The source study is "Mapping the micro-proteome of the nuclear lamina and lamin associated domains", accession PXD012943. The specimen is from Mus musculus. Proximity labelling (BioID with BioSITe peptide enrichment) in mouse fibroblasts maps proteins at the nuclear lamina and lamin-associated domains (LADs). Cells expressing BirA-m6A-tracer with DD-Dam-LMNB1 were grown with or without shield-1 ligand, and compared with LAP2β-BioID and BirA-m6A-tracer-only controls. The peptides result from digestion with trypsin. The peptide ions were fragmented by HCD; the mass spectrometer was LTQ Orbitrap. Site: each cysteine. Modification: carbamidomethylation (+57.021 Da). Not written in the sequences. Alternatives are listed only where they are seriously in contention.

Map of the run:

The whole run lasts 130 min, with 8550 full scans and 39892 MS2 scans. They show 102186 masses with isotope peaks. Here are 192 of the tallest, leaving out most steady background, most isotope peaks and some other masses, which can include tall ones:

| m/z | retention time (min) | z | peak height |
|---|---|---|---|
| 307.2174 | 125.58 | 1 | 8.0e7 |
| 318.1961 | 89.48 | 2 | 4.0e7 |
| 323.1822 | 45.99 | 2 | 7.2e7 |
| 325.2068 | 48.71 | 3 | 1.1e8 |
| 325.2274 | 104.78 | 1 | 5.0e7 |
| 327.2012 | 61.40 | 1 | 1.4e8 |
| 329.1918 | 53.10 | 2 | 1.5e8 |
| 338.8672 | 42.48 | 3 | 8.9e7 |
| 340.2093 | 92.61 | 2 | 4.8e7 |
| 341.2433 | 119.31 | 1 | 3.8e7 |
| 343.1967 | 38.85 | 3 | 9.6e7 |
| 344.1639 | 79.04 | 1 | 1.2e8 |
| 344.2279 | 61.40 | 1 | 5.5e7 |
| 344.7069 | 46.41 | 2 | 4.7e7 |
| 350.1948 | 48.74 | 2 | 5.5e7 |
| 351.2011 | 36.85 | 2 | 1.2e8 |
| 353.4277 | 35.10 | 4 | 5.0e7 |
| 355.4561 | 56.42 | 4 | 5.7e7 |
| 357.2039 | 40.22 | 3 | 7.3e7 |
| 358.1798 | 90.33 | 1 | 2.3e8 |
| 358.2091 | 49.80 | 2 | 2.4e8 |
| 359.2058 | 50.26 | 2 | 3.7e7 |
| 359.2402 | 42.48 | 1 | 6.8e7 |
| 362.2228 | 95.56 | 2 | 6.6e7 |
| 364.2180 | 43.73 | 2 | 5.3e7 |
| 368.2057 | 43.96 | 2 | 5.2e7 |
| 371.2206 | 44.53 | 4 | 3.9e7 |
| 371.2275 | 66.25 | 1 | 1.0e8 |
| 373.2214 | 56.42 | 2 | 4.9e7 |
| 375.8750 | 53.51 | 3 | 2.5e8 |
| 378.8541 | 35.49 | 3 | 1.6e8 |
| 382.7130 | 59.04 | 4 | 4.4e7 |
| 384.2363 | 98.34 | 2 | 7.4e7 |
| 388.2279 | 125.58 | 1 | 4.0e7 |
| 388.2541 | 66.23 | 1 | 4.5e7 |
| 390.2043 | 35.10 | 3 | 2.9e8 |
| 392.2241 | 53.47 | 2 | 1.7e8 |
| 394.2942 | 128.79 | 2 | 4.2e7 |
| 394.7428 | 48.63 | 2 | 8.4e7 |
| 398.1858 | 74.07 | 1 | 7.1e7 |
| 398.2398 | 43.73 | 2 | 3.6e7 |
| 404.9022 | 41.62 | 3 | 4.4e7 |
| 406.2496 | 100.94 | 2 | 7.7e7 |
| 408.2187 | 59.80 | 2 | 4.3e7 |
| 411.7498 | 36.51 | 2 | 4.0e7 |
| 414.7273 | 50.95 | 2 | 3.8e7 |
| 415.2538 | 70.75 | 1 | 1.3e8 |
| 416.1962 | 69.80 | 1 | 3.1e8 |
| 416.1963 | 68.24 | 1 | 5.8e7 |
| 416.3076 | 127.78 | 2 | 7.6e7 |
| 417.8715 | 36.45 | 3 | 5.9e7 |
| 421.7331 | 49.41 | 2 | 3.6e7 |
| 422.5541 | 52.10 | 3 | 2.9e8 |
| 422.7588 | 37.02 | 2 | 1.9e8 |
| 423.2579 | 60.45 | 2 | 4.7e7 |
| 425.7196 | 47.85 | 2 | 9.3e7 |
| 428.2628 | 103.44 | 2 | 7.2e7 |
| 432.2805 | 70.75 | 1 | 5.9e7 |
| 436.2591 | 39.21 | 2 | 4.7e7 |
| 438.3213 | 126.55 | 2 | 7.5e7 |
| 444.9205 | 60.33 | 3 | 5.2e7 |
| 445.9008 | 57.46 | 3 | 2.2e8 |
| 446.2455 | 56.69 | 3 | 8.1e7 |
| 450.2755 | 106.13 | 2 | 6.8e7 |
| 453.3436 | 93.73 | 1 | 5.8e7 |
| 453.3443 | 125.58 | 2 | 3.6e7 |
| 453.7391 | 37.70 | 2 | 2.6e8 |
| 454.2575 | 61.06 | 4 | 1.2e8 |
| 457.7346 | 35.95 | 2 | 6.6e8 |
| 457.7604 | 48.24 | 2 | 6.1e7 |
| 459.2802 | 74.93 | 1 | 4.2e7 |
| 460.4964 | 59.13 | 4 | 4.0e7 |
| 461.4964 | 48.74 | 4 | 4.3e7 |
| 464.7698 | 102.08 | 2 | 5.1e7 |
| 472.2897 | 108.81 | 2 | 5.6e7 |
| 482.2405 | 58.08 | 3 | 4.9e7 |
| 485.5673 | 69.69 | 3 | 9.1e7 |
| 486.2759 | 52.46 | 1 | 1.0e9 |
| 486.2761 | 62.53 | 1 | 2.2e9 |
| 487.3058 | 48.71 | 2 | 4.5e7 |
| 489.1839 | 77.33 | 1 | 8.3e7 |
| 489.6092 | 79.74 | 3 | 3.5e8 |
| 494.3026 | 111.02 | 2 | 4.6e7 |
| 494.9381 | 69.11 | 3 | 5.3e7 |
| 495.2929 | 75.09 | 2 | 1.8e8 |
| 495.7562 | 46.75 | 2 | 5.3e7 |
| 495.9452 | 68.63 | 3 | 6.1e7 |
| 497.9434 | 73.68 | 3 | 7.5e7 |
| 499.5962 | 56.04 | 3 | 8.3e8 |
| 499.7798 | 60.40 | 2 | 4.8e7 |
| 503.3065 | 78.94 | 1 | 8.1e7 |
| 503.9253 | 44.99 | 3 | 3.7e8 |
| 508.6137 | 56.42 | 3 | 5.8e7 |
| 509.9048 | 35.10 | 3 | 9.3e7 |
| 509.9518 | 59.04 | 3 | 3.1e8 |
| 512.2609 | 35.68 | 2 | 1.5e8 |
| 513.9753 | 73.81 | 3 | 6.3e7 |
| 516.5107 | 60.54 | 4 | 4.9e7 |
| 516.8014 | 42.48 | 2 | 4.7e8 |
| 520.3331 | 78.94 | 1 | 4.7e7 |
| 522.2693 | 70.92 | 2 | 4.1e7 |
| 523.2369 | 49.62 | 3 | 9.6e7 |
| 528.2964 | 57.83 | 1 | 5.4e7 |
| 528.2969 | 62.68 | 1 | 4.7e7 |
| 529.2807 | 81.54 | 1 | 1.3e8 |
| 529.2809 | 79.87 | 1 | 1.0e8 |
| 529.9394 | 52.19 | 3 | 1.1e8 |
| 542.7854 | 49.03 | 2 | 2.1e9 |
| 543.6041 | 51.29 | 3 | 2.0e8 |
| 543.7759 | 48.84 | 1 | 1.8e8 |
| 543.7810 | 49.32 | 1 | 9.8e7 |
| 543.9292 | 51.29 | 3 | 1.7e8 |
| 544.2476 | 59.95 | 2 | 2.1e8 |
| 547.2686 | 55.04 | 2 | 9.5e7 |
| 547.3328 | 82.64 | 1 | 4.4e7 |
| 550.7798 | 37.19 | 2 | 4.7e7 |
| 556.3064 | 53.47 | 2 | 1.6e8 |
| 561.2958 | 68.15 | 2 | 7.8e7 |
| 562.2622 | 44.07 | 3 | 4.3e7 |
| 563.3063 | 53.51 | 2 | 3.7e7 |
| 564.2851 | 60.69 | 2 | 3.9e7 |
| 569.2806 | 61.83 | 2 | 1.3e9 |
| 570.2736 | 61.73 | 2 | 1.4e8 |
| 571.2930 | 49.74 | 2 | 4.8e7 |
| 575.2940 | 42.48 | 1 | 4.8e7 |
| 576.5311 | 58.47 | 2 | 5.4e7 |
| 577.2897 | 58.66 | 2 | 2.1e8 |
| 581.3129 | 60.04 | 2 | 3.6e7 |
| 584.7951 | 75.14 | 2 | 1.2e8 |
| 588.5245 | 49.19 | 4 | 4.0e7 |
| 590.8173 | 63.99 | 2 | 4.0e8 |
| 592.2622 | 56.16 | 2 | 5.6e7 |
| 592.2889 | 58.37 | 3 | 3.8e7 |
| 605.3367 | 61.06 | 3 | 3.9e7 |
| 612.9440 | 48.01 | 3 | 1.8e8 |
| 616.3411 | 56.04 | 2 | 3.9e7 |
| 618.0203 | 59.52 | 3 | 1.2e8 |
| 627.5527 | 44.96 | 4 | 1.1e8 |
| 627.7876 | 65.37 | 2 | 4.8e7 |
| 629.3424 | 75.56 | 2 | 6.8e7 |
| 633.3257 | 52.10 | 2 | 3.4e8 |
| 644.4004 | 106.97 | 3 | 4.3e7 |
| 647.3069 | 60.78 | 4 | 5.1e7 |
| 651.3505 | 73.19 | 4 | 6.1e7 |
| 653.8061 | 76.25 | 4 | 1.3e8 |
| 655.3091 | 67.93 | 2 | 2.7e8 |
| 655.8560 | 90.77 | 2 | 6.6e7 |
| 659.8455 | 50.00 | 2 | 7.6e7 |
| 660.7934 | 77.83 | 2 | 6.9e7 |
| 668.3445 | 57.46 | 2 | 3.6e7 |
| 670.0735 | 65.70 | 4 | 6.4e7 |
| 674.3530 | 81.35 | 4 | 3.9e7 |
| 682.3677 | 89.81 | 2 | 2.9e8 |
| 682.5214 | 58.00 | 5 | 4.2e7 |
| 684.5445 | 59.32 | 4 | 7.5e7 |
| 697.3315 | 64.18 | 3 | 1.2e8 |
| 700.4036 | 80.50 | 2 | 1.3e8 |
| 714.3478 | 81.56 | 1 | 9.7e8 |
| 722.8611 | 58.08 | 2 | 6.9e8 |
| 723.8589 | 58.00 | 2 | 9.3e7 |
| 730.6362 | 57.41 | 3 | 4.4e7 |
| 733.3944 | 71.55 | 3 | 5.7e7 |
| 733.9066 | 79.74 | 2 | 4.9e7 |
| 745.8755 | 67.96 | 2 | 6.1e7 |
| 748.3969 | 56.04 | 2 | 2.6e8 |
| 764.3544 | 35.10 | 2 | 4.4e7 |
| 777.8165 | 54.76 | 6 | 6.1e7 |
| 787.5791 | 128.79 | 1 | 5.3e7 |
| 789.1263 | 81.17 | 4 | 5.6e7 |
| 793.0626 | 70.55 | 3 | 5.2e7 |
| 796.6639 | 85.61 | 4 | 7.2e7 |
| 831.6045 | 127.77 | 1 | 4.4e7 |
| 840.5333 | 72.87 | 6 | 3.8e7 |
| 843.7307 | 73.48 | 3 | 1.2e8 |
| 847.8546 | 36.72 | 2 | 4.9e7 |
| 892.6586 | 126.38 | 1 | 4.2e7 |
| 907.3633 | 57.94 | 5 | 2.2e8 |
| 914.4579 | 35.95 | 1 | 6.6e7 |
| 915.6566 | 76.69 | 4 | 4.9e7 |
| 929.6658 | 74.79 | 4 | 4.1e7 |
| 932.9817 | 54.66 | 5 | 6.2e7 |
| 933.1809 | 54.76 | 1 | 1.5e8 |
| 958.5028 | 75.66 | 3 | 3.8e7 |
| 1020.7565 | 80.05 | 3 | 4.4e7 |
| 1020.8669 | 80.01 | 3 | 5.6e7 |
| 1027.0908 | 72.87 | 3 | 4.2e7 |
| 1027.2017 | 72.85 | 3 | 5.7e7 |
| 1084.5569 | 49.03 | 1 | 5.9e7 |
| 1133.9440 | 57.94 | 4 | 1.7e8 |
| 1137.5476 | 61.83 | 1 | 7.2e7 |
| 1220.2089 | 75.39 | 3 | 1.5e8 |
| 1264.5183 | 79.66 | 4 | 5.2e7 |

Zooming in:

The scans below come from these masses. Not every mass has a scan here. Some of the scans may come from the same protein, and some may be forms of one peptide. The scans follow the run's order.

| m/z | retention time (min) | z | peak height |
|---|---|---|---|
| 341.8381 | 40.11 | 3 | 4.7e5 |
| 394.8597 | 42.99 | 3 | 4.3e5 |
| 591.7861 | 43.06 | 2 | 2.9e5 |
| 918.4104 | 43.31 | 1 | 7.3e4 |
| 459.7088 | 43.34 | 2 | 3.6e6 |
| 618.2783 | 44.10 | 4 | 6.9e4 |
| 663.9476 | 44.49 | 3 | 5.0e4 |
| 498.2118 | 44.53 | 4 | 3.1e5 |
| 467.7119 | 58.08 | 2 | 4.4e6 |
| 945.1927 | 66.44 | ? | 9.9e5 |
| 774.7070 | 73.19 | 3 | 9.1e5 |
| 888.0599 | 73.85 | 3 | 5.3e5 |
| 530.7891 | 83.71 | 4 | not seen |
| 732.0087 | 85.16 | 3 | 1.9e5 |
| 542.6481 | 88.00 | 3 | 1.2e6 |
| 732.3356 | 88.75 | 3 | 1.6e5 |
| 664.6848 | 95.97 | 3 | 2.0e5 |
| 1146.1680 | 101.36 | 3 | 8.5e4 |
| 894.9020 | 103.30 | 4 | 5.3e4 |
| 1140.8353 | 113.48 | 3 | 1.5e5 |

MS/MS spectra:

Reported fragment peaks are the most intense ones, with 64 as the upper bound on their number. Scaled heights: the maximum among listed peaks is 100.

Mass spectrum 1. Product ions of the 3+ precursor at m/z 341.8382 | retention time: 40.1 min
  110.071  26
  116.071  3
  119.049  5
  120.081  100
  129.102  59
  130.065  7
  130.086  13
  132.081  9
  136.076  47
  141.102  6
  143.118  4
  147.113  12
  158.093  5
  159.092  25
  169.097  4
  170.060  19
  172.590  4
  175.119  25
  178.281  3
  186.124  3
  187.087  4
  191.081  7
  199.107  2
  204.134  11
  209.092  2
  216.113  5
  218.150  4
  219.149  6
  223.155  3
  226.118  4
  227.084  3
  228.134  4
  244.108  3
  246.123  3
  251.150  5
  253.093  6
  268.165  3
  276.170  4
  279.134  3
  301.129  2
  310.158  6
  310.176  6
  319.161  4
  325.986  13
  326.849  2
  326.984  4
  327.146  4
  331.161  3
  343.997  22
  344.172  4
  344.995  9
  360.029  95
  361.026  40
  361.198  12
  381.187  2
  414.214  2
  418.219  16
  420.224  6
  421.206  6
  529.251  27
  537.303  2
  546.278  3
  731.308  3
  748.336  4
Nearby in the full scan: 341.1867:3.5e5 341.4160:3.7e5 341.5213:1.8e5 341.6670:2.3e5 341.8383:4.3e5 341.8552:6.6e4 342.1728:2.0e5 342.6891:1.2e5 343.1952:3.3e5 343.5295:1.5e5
Likeliest peptide: FKSDQGWR
Probability: 99%
Could also be: none
Source protein: SWI/SNF complex subunit SMARCC2 (Smarcc2, Q6PDG5)
Peak identities:
| m/z | ion |
|---|---|
| 175.12 | y1 |
| 361.20 | y2 |
| 418.22 | y3 |
| 546.28 | y4 |
| 748.34 | y6 |
| 276.17 | b2 |
| 158.09 | y1-17 |
| 344.17 | y2-17 |
| 172.59 | y2-17^2 |
| 529.25 | y4-17 |
| 731.31 | y6-17 |
| 331.16 | int. KSD |
| 120.08 | imm F |
| 159.09 | imm W |

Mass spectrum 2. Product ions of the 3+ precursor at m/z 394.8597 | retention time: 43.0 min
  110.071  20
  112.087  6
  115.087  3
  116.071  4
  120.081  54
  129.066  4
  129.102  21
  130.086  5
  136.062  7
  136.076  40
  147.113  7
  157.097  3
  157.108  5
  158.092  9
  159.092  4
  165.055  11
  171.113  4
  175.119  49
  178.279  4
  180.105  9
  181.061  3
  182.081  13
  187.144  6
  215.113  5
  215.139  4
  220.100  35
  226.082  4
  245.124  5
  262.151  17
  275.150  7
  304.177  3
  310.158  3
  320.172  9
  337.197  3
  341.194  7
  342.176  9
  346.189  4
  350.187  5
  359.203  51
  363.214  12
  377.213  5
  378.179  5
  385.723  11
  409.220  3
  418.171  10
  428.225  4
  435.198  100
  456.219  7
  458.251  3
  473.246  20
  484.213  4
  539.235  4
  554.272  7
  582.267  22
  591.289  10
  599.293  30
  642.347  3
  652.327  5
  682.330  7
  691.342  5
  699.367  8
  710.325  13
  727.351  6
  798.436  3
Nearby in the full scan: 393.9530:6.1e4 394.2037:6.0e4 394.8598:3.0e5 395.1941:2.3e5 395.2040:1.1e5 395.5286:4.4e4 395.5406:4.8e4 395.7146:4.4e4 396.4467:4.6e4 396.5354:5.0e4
Likeliest peptide: RYDFQNPSR
Probability: 99%
Could also be: none
Source protein: SWI/SNF complex subunit SMARCC2 (Smarcc2, Q6PDG5)
Peak identities:
| m/z | ion |
|---|---|
| 175.12 | y1 |
| 262.15 | y2 |
| 359.20 | y3 |
| 180.11 | y3^2 |
| 473.25 | y4 |
| 320.17 | b2 |
| 435.20 | b3 |
| 582.27 | b4 |
| 710.33 | b5 |
| 157.11 | y1-18 |
| 158.09 | y1-17 |
| 245.12 | y2-17 |
| 341.19 | y3-18 |
| 342.18 | y3-17 |
| 456.22 | y4-17 |
| 418.17 | b3-17 |
| 554.27 | a4 |
| 682.33 | a5 |
| 112.09 | imm R-17 |
| 120.08 | imm F |
| 136.08 | imm Y |

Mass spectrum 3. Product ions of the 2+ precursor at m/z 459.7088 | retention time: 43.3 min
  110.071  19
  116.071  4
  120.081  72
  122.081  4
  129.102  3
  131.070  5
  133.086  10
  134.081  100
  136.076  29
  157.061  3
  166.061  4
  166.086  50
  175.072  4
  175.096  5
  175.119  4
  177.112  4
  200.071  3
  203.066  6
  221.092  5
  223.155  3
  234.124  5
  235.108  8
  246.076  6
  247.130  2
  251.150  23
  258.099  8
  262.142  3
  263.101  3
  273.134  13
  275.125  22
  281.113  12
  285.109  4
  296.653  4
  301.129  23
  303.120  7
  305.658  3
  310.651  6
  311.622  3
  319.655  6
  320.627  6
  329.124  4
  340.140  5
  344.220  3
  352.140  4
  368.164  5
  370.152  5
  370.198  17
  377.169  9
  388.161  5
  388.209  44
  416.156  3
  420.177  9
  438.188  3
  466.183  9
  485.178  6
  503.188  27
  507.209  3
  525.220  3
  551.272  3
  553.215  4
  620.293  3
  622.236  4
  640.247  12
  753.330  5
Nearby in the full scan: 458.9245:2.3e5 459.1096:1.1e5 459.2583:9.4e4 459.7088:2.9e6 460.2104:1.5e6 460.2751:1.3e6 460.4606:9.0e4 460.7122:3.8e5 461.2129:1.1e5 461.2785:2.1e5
Likeliest peptide: LHHYSDF
Probability: 95%
Could also be: none
Source protein: U3 small nucleolar RNA-associated protein 18 homolog (Utp18, Q5SSI6)
Peak identities:
| m/z | ion |
|---|---|
| 166.09 | y1 |
| 281.11 | y2 |
| 251.15 | b2 |
| 388.21 | b3 |
| 551.27 | b4 |
| 319.66 | b5^2 |
| 753.33 | b6 |
| 377.17 | b6^2 |
| 263.10 | y2-18 |
| 370.20 | b3-18 |
| 620.29 | b5-18 |
| 310.65 | b5-18^2 |
| 368.16 | b6-18^2 |
| 223.16 | a2 |
| 175.07 | int. SD-28 |
| 203.07 | int. SD |
| 247.13 | int. HH-28 |
| 273.13 | int. HY-28 |
| 275.13 | int. HH |
| 301.13 | int. HY |
| 370.15 | int. HYS-18 |
| 388.16 | int. HYS |
| 438.19 | int. HHY |
| 503.19 | int. HYSD |
| 525.22 | int. HHYS |
| 110.07 | imm H |
| 120.08 | imm F |
| 136.08 | imm Y |

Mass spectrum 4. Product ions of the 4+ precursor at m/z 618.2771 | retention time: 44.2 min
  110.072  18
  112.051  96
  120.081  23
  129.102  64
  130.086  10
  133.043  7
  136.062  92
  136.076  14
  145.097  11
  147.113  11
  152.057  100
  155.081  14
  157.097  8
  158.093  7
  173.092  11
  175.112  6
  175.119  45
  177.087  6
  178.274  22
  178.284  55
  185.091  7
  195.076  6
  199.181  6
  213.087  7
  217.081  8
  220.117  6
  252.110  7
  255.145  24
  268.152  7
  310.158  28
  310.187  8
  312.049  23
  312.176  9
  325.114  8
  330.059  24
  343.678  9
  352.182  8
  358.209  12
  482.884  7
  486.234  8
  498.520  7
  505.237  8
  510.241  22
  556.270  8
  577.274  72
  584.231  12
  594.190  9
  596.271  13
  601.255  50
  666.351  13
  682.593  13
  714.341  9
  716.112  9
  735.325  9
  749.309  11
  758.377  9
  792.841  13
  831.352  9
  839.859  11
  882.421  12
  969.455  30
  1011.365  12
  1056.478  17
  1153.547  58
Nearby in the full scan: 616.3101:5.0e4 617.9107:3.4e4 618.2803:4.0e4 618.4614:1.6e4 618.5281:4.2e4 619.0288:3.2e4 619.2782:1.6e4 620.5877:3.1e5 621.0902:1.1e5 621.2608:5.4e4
Likeliest peptide: NEKNDITADSNDPSSTDK(+226.08)HR
Probability: 90%
Could also be: none
Source protein: SR-related CTD-associated factor 11 (Scaf11, E9PZM7)
Peak identities:
| m/z | ion |
|---|---|
| 175.12 | y1 |
| 312.18 | y2 |
| 666.35 | y3 |
| 882.42 | y5 |
| 969.46 | y6 |
| 1056.48 | y7 |
| 1153.55 | y8 |
| 577.27 | y8^2 |
| 735.33 | y11^2 |
| 792.84 | y12^2 |
| 486.23 | b4 |
| 601.26 | b5 |
| 714.34 | b6 |
| 158.09 | y1-17 |
| 584.23 | b5-17 |
| 110.07 | imm H |

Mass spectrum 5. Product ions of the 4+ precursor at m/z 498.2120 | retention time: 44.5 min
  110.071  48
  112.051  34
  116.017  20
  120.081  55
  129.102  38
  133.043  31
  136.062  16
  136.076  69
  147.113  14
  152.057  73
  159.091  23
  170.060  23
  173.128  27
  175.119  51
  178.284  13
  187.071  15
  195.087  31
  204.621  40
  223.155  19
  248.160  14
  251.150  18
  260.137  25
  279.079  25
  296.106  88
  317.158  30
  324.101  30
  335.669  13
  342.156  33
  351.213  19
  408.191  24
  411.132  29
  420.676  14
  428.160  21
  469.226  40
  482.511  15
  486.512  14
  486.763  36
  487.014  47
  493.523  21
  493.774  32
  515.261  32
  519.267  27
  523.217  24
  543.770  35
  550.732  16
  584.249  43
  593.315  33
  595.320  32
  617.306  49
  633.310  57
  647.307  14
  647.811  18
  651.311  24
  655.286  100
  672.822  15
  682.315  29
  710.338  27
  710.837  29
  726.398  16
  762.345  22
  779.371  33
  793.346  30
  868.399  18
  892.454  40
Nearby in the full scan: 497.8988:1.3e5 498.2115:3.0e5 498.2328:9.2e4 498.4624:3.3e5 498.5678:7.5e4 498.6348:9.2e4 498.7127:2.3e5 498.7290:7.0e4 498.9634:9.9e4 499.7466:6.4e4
Likeliest peptide: CYSCGEFGHIQKDCTK
Probability: 99%
Could also be: none
Source protein: CCHC-type zinc finger nucleic acid binding protein (Cnbp, P53996)
Peak identities:
| m/z | ion |
|---|---|
| 147.11 | y1 |
| 248.16 | y2 |
| 408.19 | y3 |
| 523.22 | y4 |
| 651.31 | y5 |
| 779.37 | y6 |
| 892.45 | y7 |
| 515.26 | y8^2 |
| 543.77 | y9^2 |
| 617.31 | y10^2 |
| 710.34 | y12^2 |
| 324.10 | b2 |
| 411.13 | b3 |
| 129.10 | y1-18 |
| 317.16 | y5-18^2 |
| 762.35 | y6-17 |
| 672.82 | y11-18^2 |
| 133.04 | a1 |
| 296.11 | a2 |
| 342.16 | int. FGH |
| 110.07 | imm H |
| 120.08 | imm F |
| 136.08 | imm Y |
| 710.84 | y12^2 13C |

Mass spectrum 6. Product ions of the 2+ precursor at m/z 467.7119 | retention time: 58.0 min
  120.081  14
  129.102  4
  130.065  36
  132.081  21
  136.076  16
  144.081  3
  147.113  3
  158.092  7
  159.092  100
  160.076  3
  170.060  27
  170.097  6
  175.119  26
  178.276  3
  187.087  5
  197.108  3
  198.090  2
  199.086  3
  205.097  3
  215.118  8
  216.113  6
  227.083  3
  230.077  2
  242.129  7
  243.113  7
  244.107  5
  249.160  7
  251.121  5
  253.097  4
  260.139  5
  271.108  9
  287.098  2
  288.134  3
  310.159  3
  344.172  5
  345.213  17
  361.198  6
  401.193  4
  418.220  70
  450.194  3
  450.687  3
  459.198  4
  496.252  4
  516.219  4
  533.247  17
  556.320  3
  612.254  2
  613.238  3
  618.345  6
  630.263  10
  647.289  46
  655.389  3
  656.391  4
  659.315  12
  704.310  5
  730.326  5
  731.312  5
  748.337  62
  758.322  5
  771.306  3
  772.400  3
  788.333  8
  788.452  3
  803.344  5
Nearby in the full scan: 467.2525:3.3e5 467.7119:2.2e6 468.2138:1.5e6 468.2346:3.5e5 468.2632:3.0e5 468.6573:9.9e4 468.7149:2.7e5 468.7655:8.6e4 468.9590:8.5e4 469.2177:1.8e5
Likeliest peptide: WTNDGWR
Probability: 99%
Could also be: none
Source protein: SR-related CTD-associated factor 11 (Scaf11, E9PZM7)
Peak identities:
| m/z | ion |
|---|---|
| 175.12 | y1 |
| 361.20 | y2 |
| 418.22 | y3 |
| 533.25 | y4 |
| 647.29 | y5 |
| 748.34 | y6 |
| 288.13 | b2 |
| 158.09 | y1-17 |
| 344.17 | y2-17 |
| 401.19 | y3-17 |
| 516.22 | y4-17 |
| 630.26 | y5-17 |
| 730.33 | y6-18 |
| 731.31 | y6-17 |
| 260.14 | a2 |
| 459.20 | precursor-17^2 |
| 216.11 | int. GW-28 |
| 230.08 | int. ND |
| 244.11 | int. GW |
| 287.10 | int. NDG |
| 159.09 | imm W |

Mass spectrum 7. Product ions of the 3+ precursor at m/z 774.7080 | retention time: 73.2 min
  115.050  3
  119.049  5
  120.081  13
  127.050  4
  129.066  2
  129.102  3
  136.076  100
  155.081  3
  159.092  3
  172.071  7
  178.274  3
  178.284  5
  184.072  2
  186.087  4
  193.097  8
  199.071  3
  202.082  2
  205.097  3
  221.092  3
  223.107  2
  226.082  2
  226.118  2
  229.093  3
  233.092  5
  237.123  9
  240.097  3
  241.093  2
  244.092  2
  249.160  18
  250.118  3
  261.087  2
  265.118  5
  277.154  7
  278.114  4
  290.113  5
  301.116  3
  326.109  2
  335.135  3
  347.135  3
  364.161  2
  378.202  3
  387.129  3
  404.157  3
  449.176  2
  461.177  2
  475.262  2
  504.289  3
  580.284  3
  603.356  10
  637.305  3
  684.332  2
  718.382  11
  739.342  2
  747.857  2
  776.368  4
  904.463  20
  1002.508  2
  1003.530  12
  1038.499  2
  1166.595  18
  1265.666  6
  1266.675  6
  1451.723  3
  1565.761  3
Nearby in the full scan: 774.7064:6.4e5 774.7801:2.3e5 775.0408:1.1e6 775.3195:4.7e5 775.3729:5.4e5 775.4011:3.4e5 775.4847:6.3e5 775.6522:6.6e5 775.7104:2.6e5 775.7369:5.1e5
Likeliest peptide: IYTYSENGEVYVWDVNSRK
Probability: 99%
Could also be: none
Source protein: U3 small nucleolar RNA-associated protein 18 homolog (Utp18, Q5SSI6)
Peak identities:
| m/z | ion |
|---|---|
| 504.29 | y4 |
| 603.36 | y5 |
| 718.38 | y6 |
| 904.46 | y7 |
| 1003.53 | y8 |
| 1166.60 | y9 |
| 1265.67 | y10 |
| 1451.72 | y12 |
| 1565.76 | y13 |
| 277.15 | b2 |
| 378.20 | b3 |
| 129.10 | y1-18 |
| 249.16 | a2 |
| 172.07 | int. NG |
| 184.07 | int. NS-18 |
| 202.08 | int. NS |
| 226.08 | int. EN-18 |
| 237.12 | int. YT-28 |
| 244.09 | int. EN |
| 265.12 | int. YT |
| 301.12 | int. ENG |
| 136.08 | imm Y |
| 159.09 | imm W |
| 1266.68 | y10 13C |

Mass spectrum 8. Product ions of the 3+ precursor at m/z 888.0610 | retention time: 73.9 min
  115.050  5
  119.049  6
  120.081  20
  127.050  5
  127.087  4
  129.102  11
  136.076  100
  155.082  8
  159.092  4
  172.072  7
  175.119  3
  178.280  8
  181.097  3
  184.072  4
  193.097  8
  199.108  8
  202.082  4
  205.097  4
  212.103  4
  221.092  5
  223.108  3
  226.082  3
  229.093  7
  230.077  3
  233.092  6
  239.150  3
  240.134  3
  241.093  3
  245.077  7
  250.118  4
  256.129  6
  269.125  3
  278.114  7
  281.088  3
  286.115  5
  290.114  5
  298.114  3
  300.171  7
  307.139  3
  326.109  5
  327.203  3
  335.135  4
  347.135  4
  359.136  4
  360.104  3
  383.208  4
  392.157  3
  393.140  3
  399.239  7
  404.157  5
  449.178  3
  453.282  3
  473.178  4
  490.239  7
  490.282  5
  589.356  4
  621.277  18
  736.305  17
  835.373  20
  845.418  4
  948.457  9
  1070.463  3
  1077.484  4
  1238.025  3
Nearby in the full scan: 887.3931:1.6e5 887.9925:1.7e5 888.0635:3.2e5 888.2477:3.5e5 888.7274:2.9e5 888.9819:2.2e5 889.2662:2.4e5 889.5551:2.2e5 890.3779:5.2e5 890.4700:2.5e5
Likeliest peptide: KQPVWVDEDDEDEEIVDMSNNR
Probability: 90%
Could also be: none
Source protein: U3 small nucleolar RNA-associated protein 18 homolog (Utp18, Q5SSI6)
Peak identities:
| m/z | ion |
|---|---|
| 175.12 | y1 |
| 490.24 | y4 |
| 621.28 | y5 |
| 736.31 | y6 |
| 835.37 | y7 |
| 948.46 | y8 |
| 453.28 | b4 |
| 239.15 | b2-18 |
| 240.13 | b2-17 |
| 120.08 | b2-18^2 |
| 360.10 | int. DED |
| 383.21 | int. PVW |
| 159.09 | imm W |

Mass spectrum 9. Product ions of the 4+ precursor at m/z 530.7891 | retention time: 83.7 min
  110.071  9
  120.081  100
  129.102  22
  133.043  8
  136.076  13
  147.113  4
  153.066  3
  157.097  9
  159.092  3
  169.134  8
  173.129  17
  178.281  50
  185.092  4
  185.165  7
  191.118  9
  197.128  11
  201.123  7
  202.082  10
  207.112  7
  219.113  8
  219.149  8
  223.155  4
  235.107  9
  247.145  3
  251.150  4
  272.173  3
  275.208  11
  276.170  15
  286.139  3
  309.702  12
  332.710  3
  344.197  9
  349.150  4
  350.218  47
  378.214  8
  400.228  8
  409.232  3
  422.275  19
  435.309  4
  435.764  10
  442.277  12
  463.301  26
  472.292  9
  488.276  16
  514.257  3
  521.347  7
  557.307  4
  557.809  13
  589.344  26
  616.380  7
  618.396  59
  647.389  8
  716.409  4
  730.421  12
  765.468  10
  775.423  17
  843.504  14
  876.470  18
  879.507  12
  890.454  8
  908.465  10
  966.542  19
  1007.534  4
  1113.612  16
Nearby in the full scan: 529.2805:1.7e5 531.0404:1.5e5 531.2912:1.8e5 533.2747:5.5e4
Likeliest peptide: LVHLPSCTVFSNFPVFKK
Probability: 99%
Could also be: none
Source protein: U3 small nucleolar RNA-associated protein 18 homolog (Utp18, Q5SSI6)
Peak identities:
| m/z | ion |
|---|---|
| 147.11 | y1 |
| 275.21 | y2 |
| 422.28 | y3 |
| 521.35 | y4 |
| 618.40 | y5 |
| 309.70 | y5^2 |
| 765.47 | y6 |
| 879.51 | y7 |
| 966.54 | y8 |
| 1113.61 | y9 |
| 557.31 | y9^2 |
| 350.22 | b3 |
| 463.30 | b4 |
| 647.39 | b6 |
| 908.47 | b8 |
| 1007.53 | b9 |
| 129.10 | y1-18 |
| 890.45 | b8-18 |
| 185.17 | a2 |
| 435.31 | a4 |
| 157.10 | int. PS-28 |
| 169.13 | int. PV-28 |
| 173.13 | int. TV-28 |
| 185.09 | int. PS |
| 197.13 | int. PV |
| 201.12 | int. TV |
| 202.08 | int. SN |
| 207.11 | int. FS-28 |
| 219.15 | int. VF-28 |
| 223.16 | int. HL-28 |
| 235.11 | int. FS |
| 247.15 | int. VF |
| 251.15 | int. HL |
| 276.17 | int. FK |
| 344.20 | int. FPV |
| 349.15 | int. FSN |
| 472.29 | int. PVFK |
| 110.07 | imm H |
| 120.08 | imm F |
| 133.04 | imm C(cam) |

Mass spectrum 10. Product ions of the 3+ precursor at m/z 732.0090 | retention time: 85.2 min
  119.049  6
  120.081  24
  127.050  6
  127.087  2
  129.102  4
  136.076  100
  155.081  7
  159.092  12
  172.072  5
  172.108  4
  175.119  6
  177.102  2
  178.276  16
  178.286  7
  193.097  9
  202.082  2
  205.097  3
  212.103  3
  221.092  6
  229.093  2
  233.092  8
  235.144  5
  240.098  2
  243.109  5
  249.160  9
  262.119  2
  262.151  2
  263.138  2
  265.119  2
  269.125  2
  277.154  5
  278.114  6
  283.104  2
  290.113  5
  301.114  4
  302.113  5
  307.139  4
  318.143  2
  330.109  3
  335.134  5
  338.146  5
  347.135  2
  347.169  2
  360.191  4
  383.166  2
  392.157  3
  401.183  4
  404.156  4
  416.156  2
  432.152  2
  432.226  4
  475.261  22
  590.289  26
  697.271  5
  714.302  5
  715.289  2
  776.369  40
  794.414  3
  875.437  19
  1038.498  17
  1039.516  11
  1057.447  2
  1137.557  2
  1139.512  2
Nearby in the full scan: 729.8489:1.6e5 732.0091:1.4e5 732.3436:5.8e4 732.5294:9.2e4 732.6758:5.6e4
Compared with scan 7, this peptide measures about 128.10 Da lighter. Recurring here: scan 7's b2. Moved by the same mass: that scan's y5 to 475.26 (y4 here), y6 to 590.29 (y5 here), y7 to 776.37 (y6 here), y8 to 875.44 (y7 here), y9 to 1038.50 (y8 here).
Likeliest peptide: IYTYSENGEVYVWDVNSR
Probability: 99%
Could also be: none
Source protein: U3 small nucleolar RNA-associated protein 18 homolog (Utp18, Q5SSI6)
Peak identities:
| m/z | ion |
|---|---|
| 175.12 | y1 |
| 262.15 | y2 |
| 475.26 | y4 |
| 590.29 | y5 |
| 776.37 | y6 |
| 875.44 | y7 |
| 1038.50 | y8 |
| 1137.56 | y9 |
| 277.15 | b2 |
| 1057.45 | b9 |
| 360.19 | b3-18 |
| 249.16 | a2 |
| 172.07 | int. NG |
| 202.08 | int. NS |
| 235.14 | int. VY-28 |
| 263.14 | int. VY |
| 265.12 | int. YT |
| 283.10 | int. ENG-18 |
| 301.11 | int. ENG |
| 302.11 | int. WD |
| 401.18 | int. VWD |
| 136.08 | imm Y |
| 159.09 | imm W |

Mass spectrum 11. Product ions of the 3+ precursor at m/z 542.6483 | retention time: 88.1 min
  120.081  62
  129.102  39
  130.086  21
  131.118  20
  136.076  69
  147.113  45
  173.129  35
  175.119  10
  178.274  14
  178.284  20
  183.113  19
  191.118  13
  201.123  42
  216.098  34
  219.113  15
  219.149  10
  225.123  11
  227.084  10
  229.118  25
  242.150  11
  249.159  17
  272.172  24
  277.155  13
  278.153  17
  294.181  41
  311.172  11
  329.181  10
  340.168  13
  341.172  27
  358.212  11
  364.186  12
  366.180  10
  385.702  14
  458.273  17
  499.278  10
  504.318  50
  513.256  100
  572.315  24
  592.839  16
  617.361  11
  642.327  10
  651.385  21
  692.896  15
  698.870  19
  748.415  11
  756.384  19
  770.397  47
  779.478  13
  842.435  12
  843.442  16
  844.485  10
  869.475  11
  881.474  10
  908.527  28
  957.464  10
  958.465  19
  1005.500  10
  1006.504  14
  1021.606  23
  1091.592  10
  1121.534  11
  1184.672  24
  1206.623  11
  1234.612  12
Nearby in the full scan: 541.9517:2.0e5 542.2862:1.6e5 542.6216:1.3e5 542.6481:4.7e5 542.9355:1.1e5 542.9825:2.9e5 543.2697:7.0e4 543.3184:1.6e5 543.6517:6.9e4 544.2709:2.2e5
Likeliest peptide: IQSIYLEKFPIFK
Probability: 99%
Could also be: none
Source protein: U3 small nucleolar RNA-associated protein 18 homolog (Utp18, Q5SSI6)
Peak identities:
| m/z | ion |
|---|---|
| 147.11 | y1 |
| 294.18 | y2 |
| 504.32 | y4 |
| 651.39 | y5 |
| 779.48 | y6 |
| 908.53 | y7 |
| 1021.61 | y8 |
| 1184.67 | y9 |
| 592.84 | y9^2 |
| 692.90 | y11^2 |
| 242.15 | b2 |
| 329.18 | b3 |
| 129.10 | y1-18 |
| 130.09 | y1-17 |
| 277.16 | y2-17 |
| 748.42 | y12-17^2 |
| 225.12 | b2-17 |
| 311.17 | b3-18 |
| 358.21 | int. FPI |
| 364.19 | int. SIY |
| 120.08 | imm F |
| 136.08 | imm Y |

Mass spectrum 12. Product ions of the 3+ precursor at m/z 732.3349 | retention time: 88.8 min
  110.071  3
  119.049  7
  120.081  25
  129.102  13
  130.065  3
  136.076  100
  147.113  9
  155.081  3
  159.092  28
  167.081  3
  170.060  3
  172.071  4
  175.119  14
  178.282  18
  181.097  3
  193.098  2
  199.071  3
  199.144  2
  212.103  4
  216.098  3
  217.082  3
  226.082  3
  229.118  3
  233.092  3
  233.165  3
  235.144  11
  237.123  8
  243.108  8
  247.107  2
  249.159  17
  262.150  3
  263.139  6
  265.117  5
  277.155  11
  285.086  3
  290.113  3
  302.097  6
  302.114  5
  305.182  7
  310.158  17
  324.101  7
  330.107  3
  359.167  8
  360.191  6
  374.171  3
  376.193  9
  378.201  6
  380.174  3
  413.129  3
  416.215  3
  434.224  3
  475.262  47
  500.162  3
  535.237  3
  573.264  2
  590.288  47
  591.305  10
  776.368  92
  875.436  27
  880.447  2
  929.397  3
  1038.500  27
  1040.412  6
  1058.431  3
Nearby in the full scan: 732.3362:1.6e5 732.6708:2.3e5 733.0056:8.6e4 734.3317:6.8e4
Against scan 10, this peptide measures about 0.98 Da heavier. Recurring here: scan 10's b2, y1, y2, y4, y5, y6, y7 and y8. Shifted by that mass: that scan's b9 to 1058.43.
Likeliest peptide: IYTYSEN(+0.98)GEVYVWDVNSR
Probability: 90%
Could also be: none
Source protein: U3 small nucleolar RNA-associated protein 18 homolog (Utp18, Q5SSI6)
Peak identities:
| m/z | ion |
|---|---|
| 175.12 | y1 |
| 262.15 | y2 |
| 376.19 | y3 |
| 475.26 | y4 |
| 590.29 | y5 |
| 776.37 | y6 |
| 875.44 | y7 |
| 1038.50 | y8 |
| 277.16 | b2 |
| 378.20 | b3 |
| 1058.43 | b9 |
| 359.17 | y3-17 |
| 573.26 | y5-17 |
| 380.17 | y6-17^2 |
| 360.19 | b3-18 |
| 1040.41 | b9-18 |
| 249.16 | a2 |
| 199.07 | int. SE-18 |
| 217.08 | int. SE |
| 229.12 | int. EV |
| 235.14 | int. VY-28 |
| 237.12 | int. YT-28 |
| 247.11 | int. YT-18 |
| 263.14 | int. VY |
| 265.12 | int. YT |
| 302.10 | int. EN(+0.98)G |
| 302.11 | int. WD |
| 136.08 | imm Y |
| 159.09 | imm W |

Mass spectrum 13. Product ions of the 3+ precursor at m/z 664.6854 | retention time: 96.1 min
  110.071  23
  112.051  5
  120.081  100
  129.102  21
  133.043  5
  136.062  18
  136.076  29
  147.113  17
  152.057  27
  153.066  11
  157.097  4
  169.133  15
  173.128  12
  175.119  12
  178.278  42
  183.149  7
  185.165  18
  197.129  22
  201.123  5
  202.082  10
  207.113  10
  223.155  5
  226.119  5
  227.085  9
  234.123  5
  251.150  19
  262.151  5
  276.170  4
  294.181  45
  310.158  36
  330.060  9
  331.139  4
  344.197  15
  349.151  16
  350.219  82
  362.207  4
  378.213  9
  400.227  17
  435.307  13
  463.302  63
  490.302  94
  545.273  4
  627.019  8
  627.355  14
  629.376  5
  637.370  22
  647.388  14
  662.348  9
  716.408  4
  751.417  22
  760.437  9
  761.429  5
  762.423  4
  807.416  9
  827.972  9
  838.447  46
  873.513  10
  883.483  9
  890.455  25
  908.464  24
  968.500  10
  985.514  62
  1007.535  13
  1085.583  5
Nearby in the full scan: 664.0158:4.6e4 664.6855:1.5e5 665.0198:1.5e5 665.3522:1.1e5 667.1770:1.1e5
Relative to scan 9, the neutral mass is about 128.09 Da lighter. Shared peaks include that scan's b3, b4, b6, b8, b9 and y1. Moved by the same mass: that scan's y3 to 294.18 (y2 here), y5 to 490.30 (y4 here), y6 to 637.37 (y5 here), y7 to 751.42 (y6 here), y8 to 838.45 (y7 here).
Likeliest peptide: LVHLPSCTVFSNFPVFK
Probability: 99%
Could also be: none
Source protein: U3 small nucleolar RNA-associated protein 18 homolog (Utp18, Q5SSI6)
Peak identities:
| m/z | ion |
|---|---|
| 147.11 | y1 |
| 294.18 | y2 |
| 197.13 | y3^2 |
| 490.30 | y4 |
| 637.37 | y5 |
| 751.42 | y6 |
| 838.45 | y7 |
| 985.51 | y8 |
| 890.46 | y15^2 |
| 350.22 | b3 |
| 463.30 | b4 |
| 647.39 | b6 |
| 807.42 | b7 |
| 908.46 | b8 |
| 1007.54 | b9 |
| 129.10 | y1-18 |
| 276.17 | y2-18 |
| 629.38 | b6-18 |
| 185.17 | a2 |
| 435.31 | a4 |
| 173.13 | int. TV-28 |
| 201.12 | int. TV |
| 202.08 | int. SN |
| 223.16 | int. HL-28 |
| 251.15 | int. HL |
| 331.14 | int. FSN-18 |
| 344.20 | int. FPV |
| 349.15 | int. FSN |
| 110.07 | imm H |
| 120.08 | imm F |
| 133.04 | imm C(cam) |

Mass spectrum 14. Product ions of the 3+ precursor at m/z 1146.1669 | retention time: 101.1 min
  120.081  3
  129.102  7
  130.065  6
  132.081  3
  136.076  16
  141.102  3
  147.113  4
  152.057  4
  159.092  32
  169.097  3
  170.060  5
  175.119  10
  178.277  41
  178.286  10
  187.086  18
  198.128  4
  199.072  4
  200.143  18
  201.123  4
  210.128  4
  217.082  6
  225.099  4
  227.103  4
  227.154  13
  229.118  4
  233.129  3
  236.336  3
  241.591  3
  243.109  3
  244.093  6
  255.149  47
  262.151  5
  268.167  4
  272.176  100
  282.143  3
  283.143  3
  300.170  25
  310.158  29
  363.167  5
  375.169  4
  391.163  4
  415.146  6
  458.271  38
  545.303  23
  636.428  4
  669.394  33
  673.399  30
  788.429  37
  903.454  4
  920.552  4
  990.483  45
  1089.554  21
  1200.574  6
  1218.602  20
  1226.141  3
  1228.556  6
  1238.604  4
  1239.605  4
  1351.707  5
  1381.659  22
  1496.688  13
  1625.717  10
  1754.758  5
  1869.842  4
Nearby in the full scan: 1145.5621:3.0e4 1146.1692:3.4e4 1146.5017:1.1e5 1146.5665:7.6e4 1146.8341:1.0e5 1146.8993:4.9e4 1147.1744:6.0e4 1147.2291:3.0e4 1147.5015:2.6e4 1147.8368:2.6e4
Likeliest peptide: WILDTDTFNEWM(+15.99)NEEDYEVSDDKSPVSR
Probability: 98%
Could also be: none
Source protein: SWI/SNF complex subunit SMARCC2 (Smarcc2, Q6PDG5)
Peak identities:
| m/z | ion |
|---|---|
| 175.12 | y1 |
| 262.15 | y2 |
| 458.27 | y4 |
| 545.30 | y5 |
| 673.40 | y6 |
| 788.43 | y7 |
| 903.45 | y8 |
| 990.48 | y9 |
| 1089.55 | y10 |
| 1218.60 | y11 |
| 1381.66 | y12 |
| 1496.69 | y13 |
| 1625.72 | y14 |
| 1754.76 | y15 |
| 300.17 | b2 |
| 272.18 | a2 |
| 199.07 | int. DT-18 |
| 201.12 | int. LD-28 |
| 217.08 | int. DT |
| 229.12 | int. LD |
| 244.09 | int. NE |
| 363.17 | int. TFN |
| 391.16 | int. FNE |
| 120.08 | imm F |
| 136.08 | imm Y |
| 159.09 | imm W |

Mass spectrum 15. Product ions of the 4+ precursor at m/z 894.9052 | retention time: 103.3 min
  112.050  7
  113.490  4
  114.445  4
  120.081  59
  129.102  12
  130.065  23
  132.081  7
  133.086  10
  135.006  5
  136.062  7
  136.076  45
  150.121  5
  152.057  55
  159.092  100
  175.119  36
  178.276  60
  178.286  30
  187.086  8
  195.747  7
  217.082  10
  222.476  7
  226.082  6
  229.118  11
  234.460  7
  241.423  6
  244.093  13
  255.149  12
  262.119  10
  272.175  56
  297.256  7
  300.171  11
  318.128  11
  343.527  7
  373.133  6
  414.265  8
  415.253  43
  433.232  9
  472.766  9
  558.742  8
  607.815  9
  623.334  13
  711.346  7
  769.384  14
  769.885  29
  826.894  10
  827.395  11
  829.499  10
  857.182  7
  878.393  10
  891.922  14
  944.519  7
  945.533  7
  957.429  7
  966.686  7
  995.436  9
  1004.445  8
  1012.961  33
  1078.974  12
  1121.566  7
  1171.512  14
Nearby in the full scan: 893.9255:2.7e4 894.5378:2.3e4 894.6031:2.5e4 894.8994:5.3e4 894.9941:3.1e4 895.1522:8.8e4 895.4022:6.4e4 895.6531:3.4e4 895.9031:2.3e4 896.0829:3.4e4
Likeliest peptide: WILDTDTFNEWMNEEDYEVSDDKSPVSRR
Probability: 90%
Could also be: none
Source protein: SWI/SNF complex subunit SMARCC2 (Smarcc2, Q6PDG5)
Peak identities:
| m/z | ion |
|---|---|
| 175.12 | y1 |
| 829.50 | y7 |
| 415.25 | y7^2 |
| 944.52 | y8 |
| 472.77 | y8^2 |
| 623.33 | y11^2 |
| 769.38 | y13^2 |
| 826.89 | y14^2 |
| 1012.96 | y17^2 |
| 1171.51 | y19^2 |
| 300.17 | b2 |
| 1004.45 | y17-17^2 |
| 827.40 | b7-18 |
| 272.18 | a2 |
| 217.08 | int. DT |
| 226.08 | int. NE-18 |
| 229.12 | int. LD |
| 244.09 | int. NE |
| 262.12 | int. FN |
| 318.13 | int. WM |
| 373.13 | int. NEE |
| 120.08 | imm F |
| 136.08 | imm Y |
| 159.09 | imm W |

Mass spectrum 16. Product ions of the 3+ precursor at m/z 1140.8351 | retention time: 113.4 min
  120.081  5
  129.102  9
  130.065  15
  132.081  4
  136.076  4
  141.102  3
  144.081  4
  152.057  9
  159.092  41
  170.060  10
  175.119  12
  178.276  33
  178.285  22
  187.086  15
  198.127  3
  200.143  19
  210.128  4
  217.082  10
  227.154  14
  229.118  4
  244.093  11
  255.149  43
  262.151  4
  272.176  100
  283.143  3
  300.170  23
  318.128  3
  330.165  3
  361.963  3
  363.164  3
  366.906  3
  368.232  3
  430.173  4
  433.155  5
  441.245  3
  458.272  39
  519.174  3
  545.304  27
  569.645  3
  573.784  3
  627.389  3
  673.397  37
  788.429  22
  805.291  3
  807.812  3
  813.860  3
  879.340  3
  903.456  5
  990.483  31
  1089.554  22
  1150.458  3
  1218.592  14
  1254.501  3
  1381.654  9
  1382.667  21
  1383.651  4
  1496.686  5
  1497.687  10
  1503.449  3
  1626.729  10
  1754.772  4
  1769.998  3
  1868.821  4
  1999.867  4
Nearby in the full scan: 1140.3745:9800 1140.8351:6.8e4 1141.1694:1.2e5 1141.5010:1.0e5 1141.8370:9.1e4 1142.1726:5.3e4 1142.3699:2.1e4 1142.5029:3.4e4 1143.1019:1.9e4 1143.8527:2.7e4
Against scan 14, the neutral mass is about 16.00 Da lighter. Shared peaks include scan 14's y7, y8, y9, y10, y11, y12, y13 and y15.
Likeliest peptide: WILDTDTFNEWMNEEDYEVSDDKSPVSR
Probability: 99%
Could also be: none
Source protein: SWI/SNF complex subunit SMARCC2 (Smarcc2, Q6PDG5)
Peak identities:
| m/z | ion |
|---|---|
| 175.12 | y1 |
| 262.15 | y2 |
| 458.27 | y4 |
| 545.30 | y5 |
| 673.40 | y6 |
| 788.43 | y7 |
| 903.46 | y8 |
| 990.48 | y9 |
| 1089.55 | y10 |
| 1218.59 | y11 |
| 1381.65 | y12 |
| 1496.69 | y13 |
| 1754.77 | y15 |
| 1868.82 | y16 |
| 1999.87 | y17 |
| 300.17 | b2 |
| 441.25 | y4-17 |
| 272.18 | a2 |
| 217.08 | int. DT |
| 229.12 | int. LD |
| 244.09 | int. NE |
| 318.13 | int. WM |
| 330.17 | int. LDT |
| 363.16 | int. TFN |
| 430.17 | int. NEW |
| 433.16 | int. DTDT |
| 120.08 | imm F |
| 136.08 | imm Y |
| 159.09 | imm W |
| 1497.69 | y13 13C |

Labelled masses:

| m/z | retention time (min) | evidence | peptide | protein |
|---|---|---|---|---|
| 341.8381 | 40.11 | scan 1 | FKSDQGWR | Smarcc2 |
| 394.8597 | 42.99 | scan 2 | RYDFQNPSR | Smarcc2 |
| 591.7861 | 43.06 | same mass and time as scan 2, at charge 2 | RYDFQNPSR | Smarcc2 |
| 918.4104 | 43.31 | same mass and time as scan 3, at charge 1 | LHHYSDF | Utp18 |
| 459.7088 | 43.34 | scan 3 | LHHYSDF | Utp18 |
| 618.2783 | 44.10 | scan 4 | NEKNDITADSNDPSSTDK(+226.08)HR | Scaf11 |
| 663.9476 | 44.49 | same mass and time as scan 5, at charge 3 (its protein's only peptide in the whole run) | CYSCGEFGHIQKDCTK | Cnbp (rests on one peptide) |
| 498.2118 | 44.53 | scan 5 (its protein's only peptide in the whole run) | CYSCGEFGHIQKDCTK | Cnbp (rests on one peptide) |
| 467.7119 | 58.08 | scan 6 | WTNDGWR | Scaf11 |
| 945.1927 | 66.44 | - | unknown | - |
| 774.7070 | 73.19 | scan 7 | IYTYSENGEVYVWDVNSRK | Utp18 |
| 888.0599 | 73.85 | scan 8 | KQPVWVDEDDEDEEIVDMSNNR | Utp18 |
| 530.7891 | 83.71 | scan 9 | LVHLPSCTVFSNFPVFKK | Utp18 |
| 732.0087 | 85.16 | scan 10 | IYTYSENGEVYVWDVNSR | Utp18 |
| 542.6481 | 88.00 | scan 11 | IQSIYLEKFPIFK | Utp18 |
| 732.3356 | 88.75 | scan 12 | IYTYSEN(+0.98)GEVYVWDVNSR | Utp18 |
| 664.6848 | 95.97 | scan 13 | LVHLPSCTVFSNFPVFK | Utp18 |
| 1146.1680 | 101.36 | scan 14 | WILDTDTFNEWM(+15.99)NEEDYEVSDDKSPVSR | Smarcc2 |
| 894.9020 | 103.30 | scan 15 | WILDTDTFNEWMNEEDYEVSDDKSPVSRR | Smarcc2 |
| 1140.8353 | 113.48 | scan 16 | WILDTDTFNEWMNEEDYEVSDDKSPVSR | Smarcc2 |

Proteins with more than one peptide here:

- Scans 1, 2, 14, 15 and 16: 4 peptides of SWI/SNF complex subunit SMARCC2 (Smarcc2, Q6PDG5). These scans cover residues 100-116 and 241-269 of its 1213 residues.
- Scans 3, 7, 8, 9, 10, 11, 12 and 13: 7 peptides of U3 small nucleolar RNA-associated protein 18 homolog (Utp18, Q5SSI6). These scans cover residues 133-154, 284-296, 393-411, 497-514 and 546-552 of its 552 residues.
- Scans 4 and 6: 2 peptides of SR-related CTD-associated factor 11 (Scaf11, E9PZM7). These scans cover residues 995-1001 and 1023-1042 of its 1456 residues.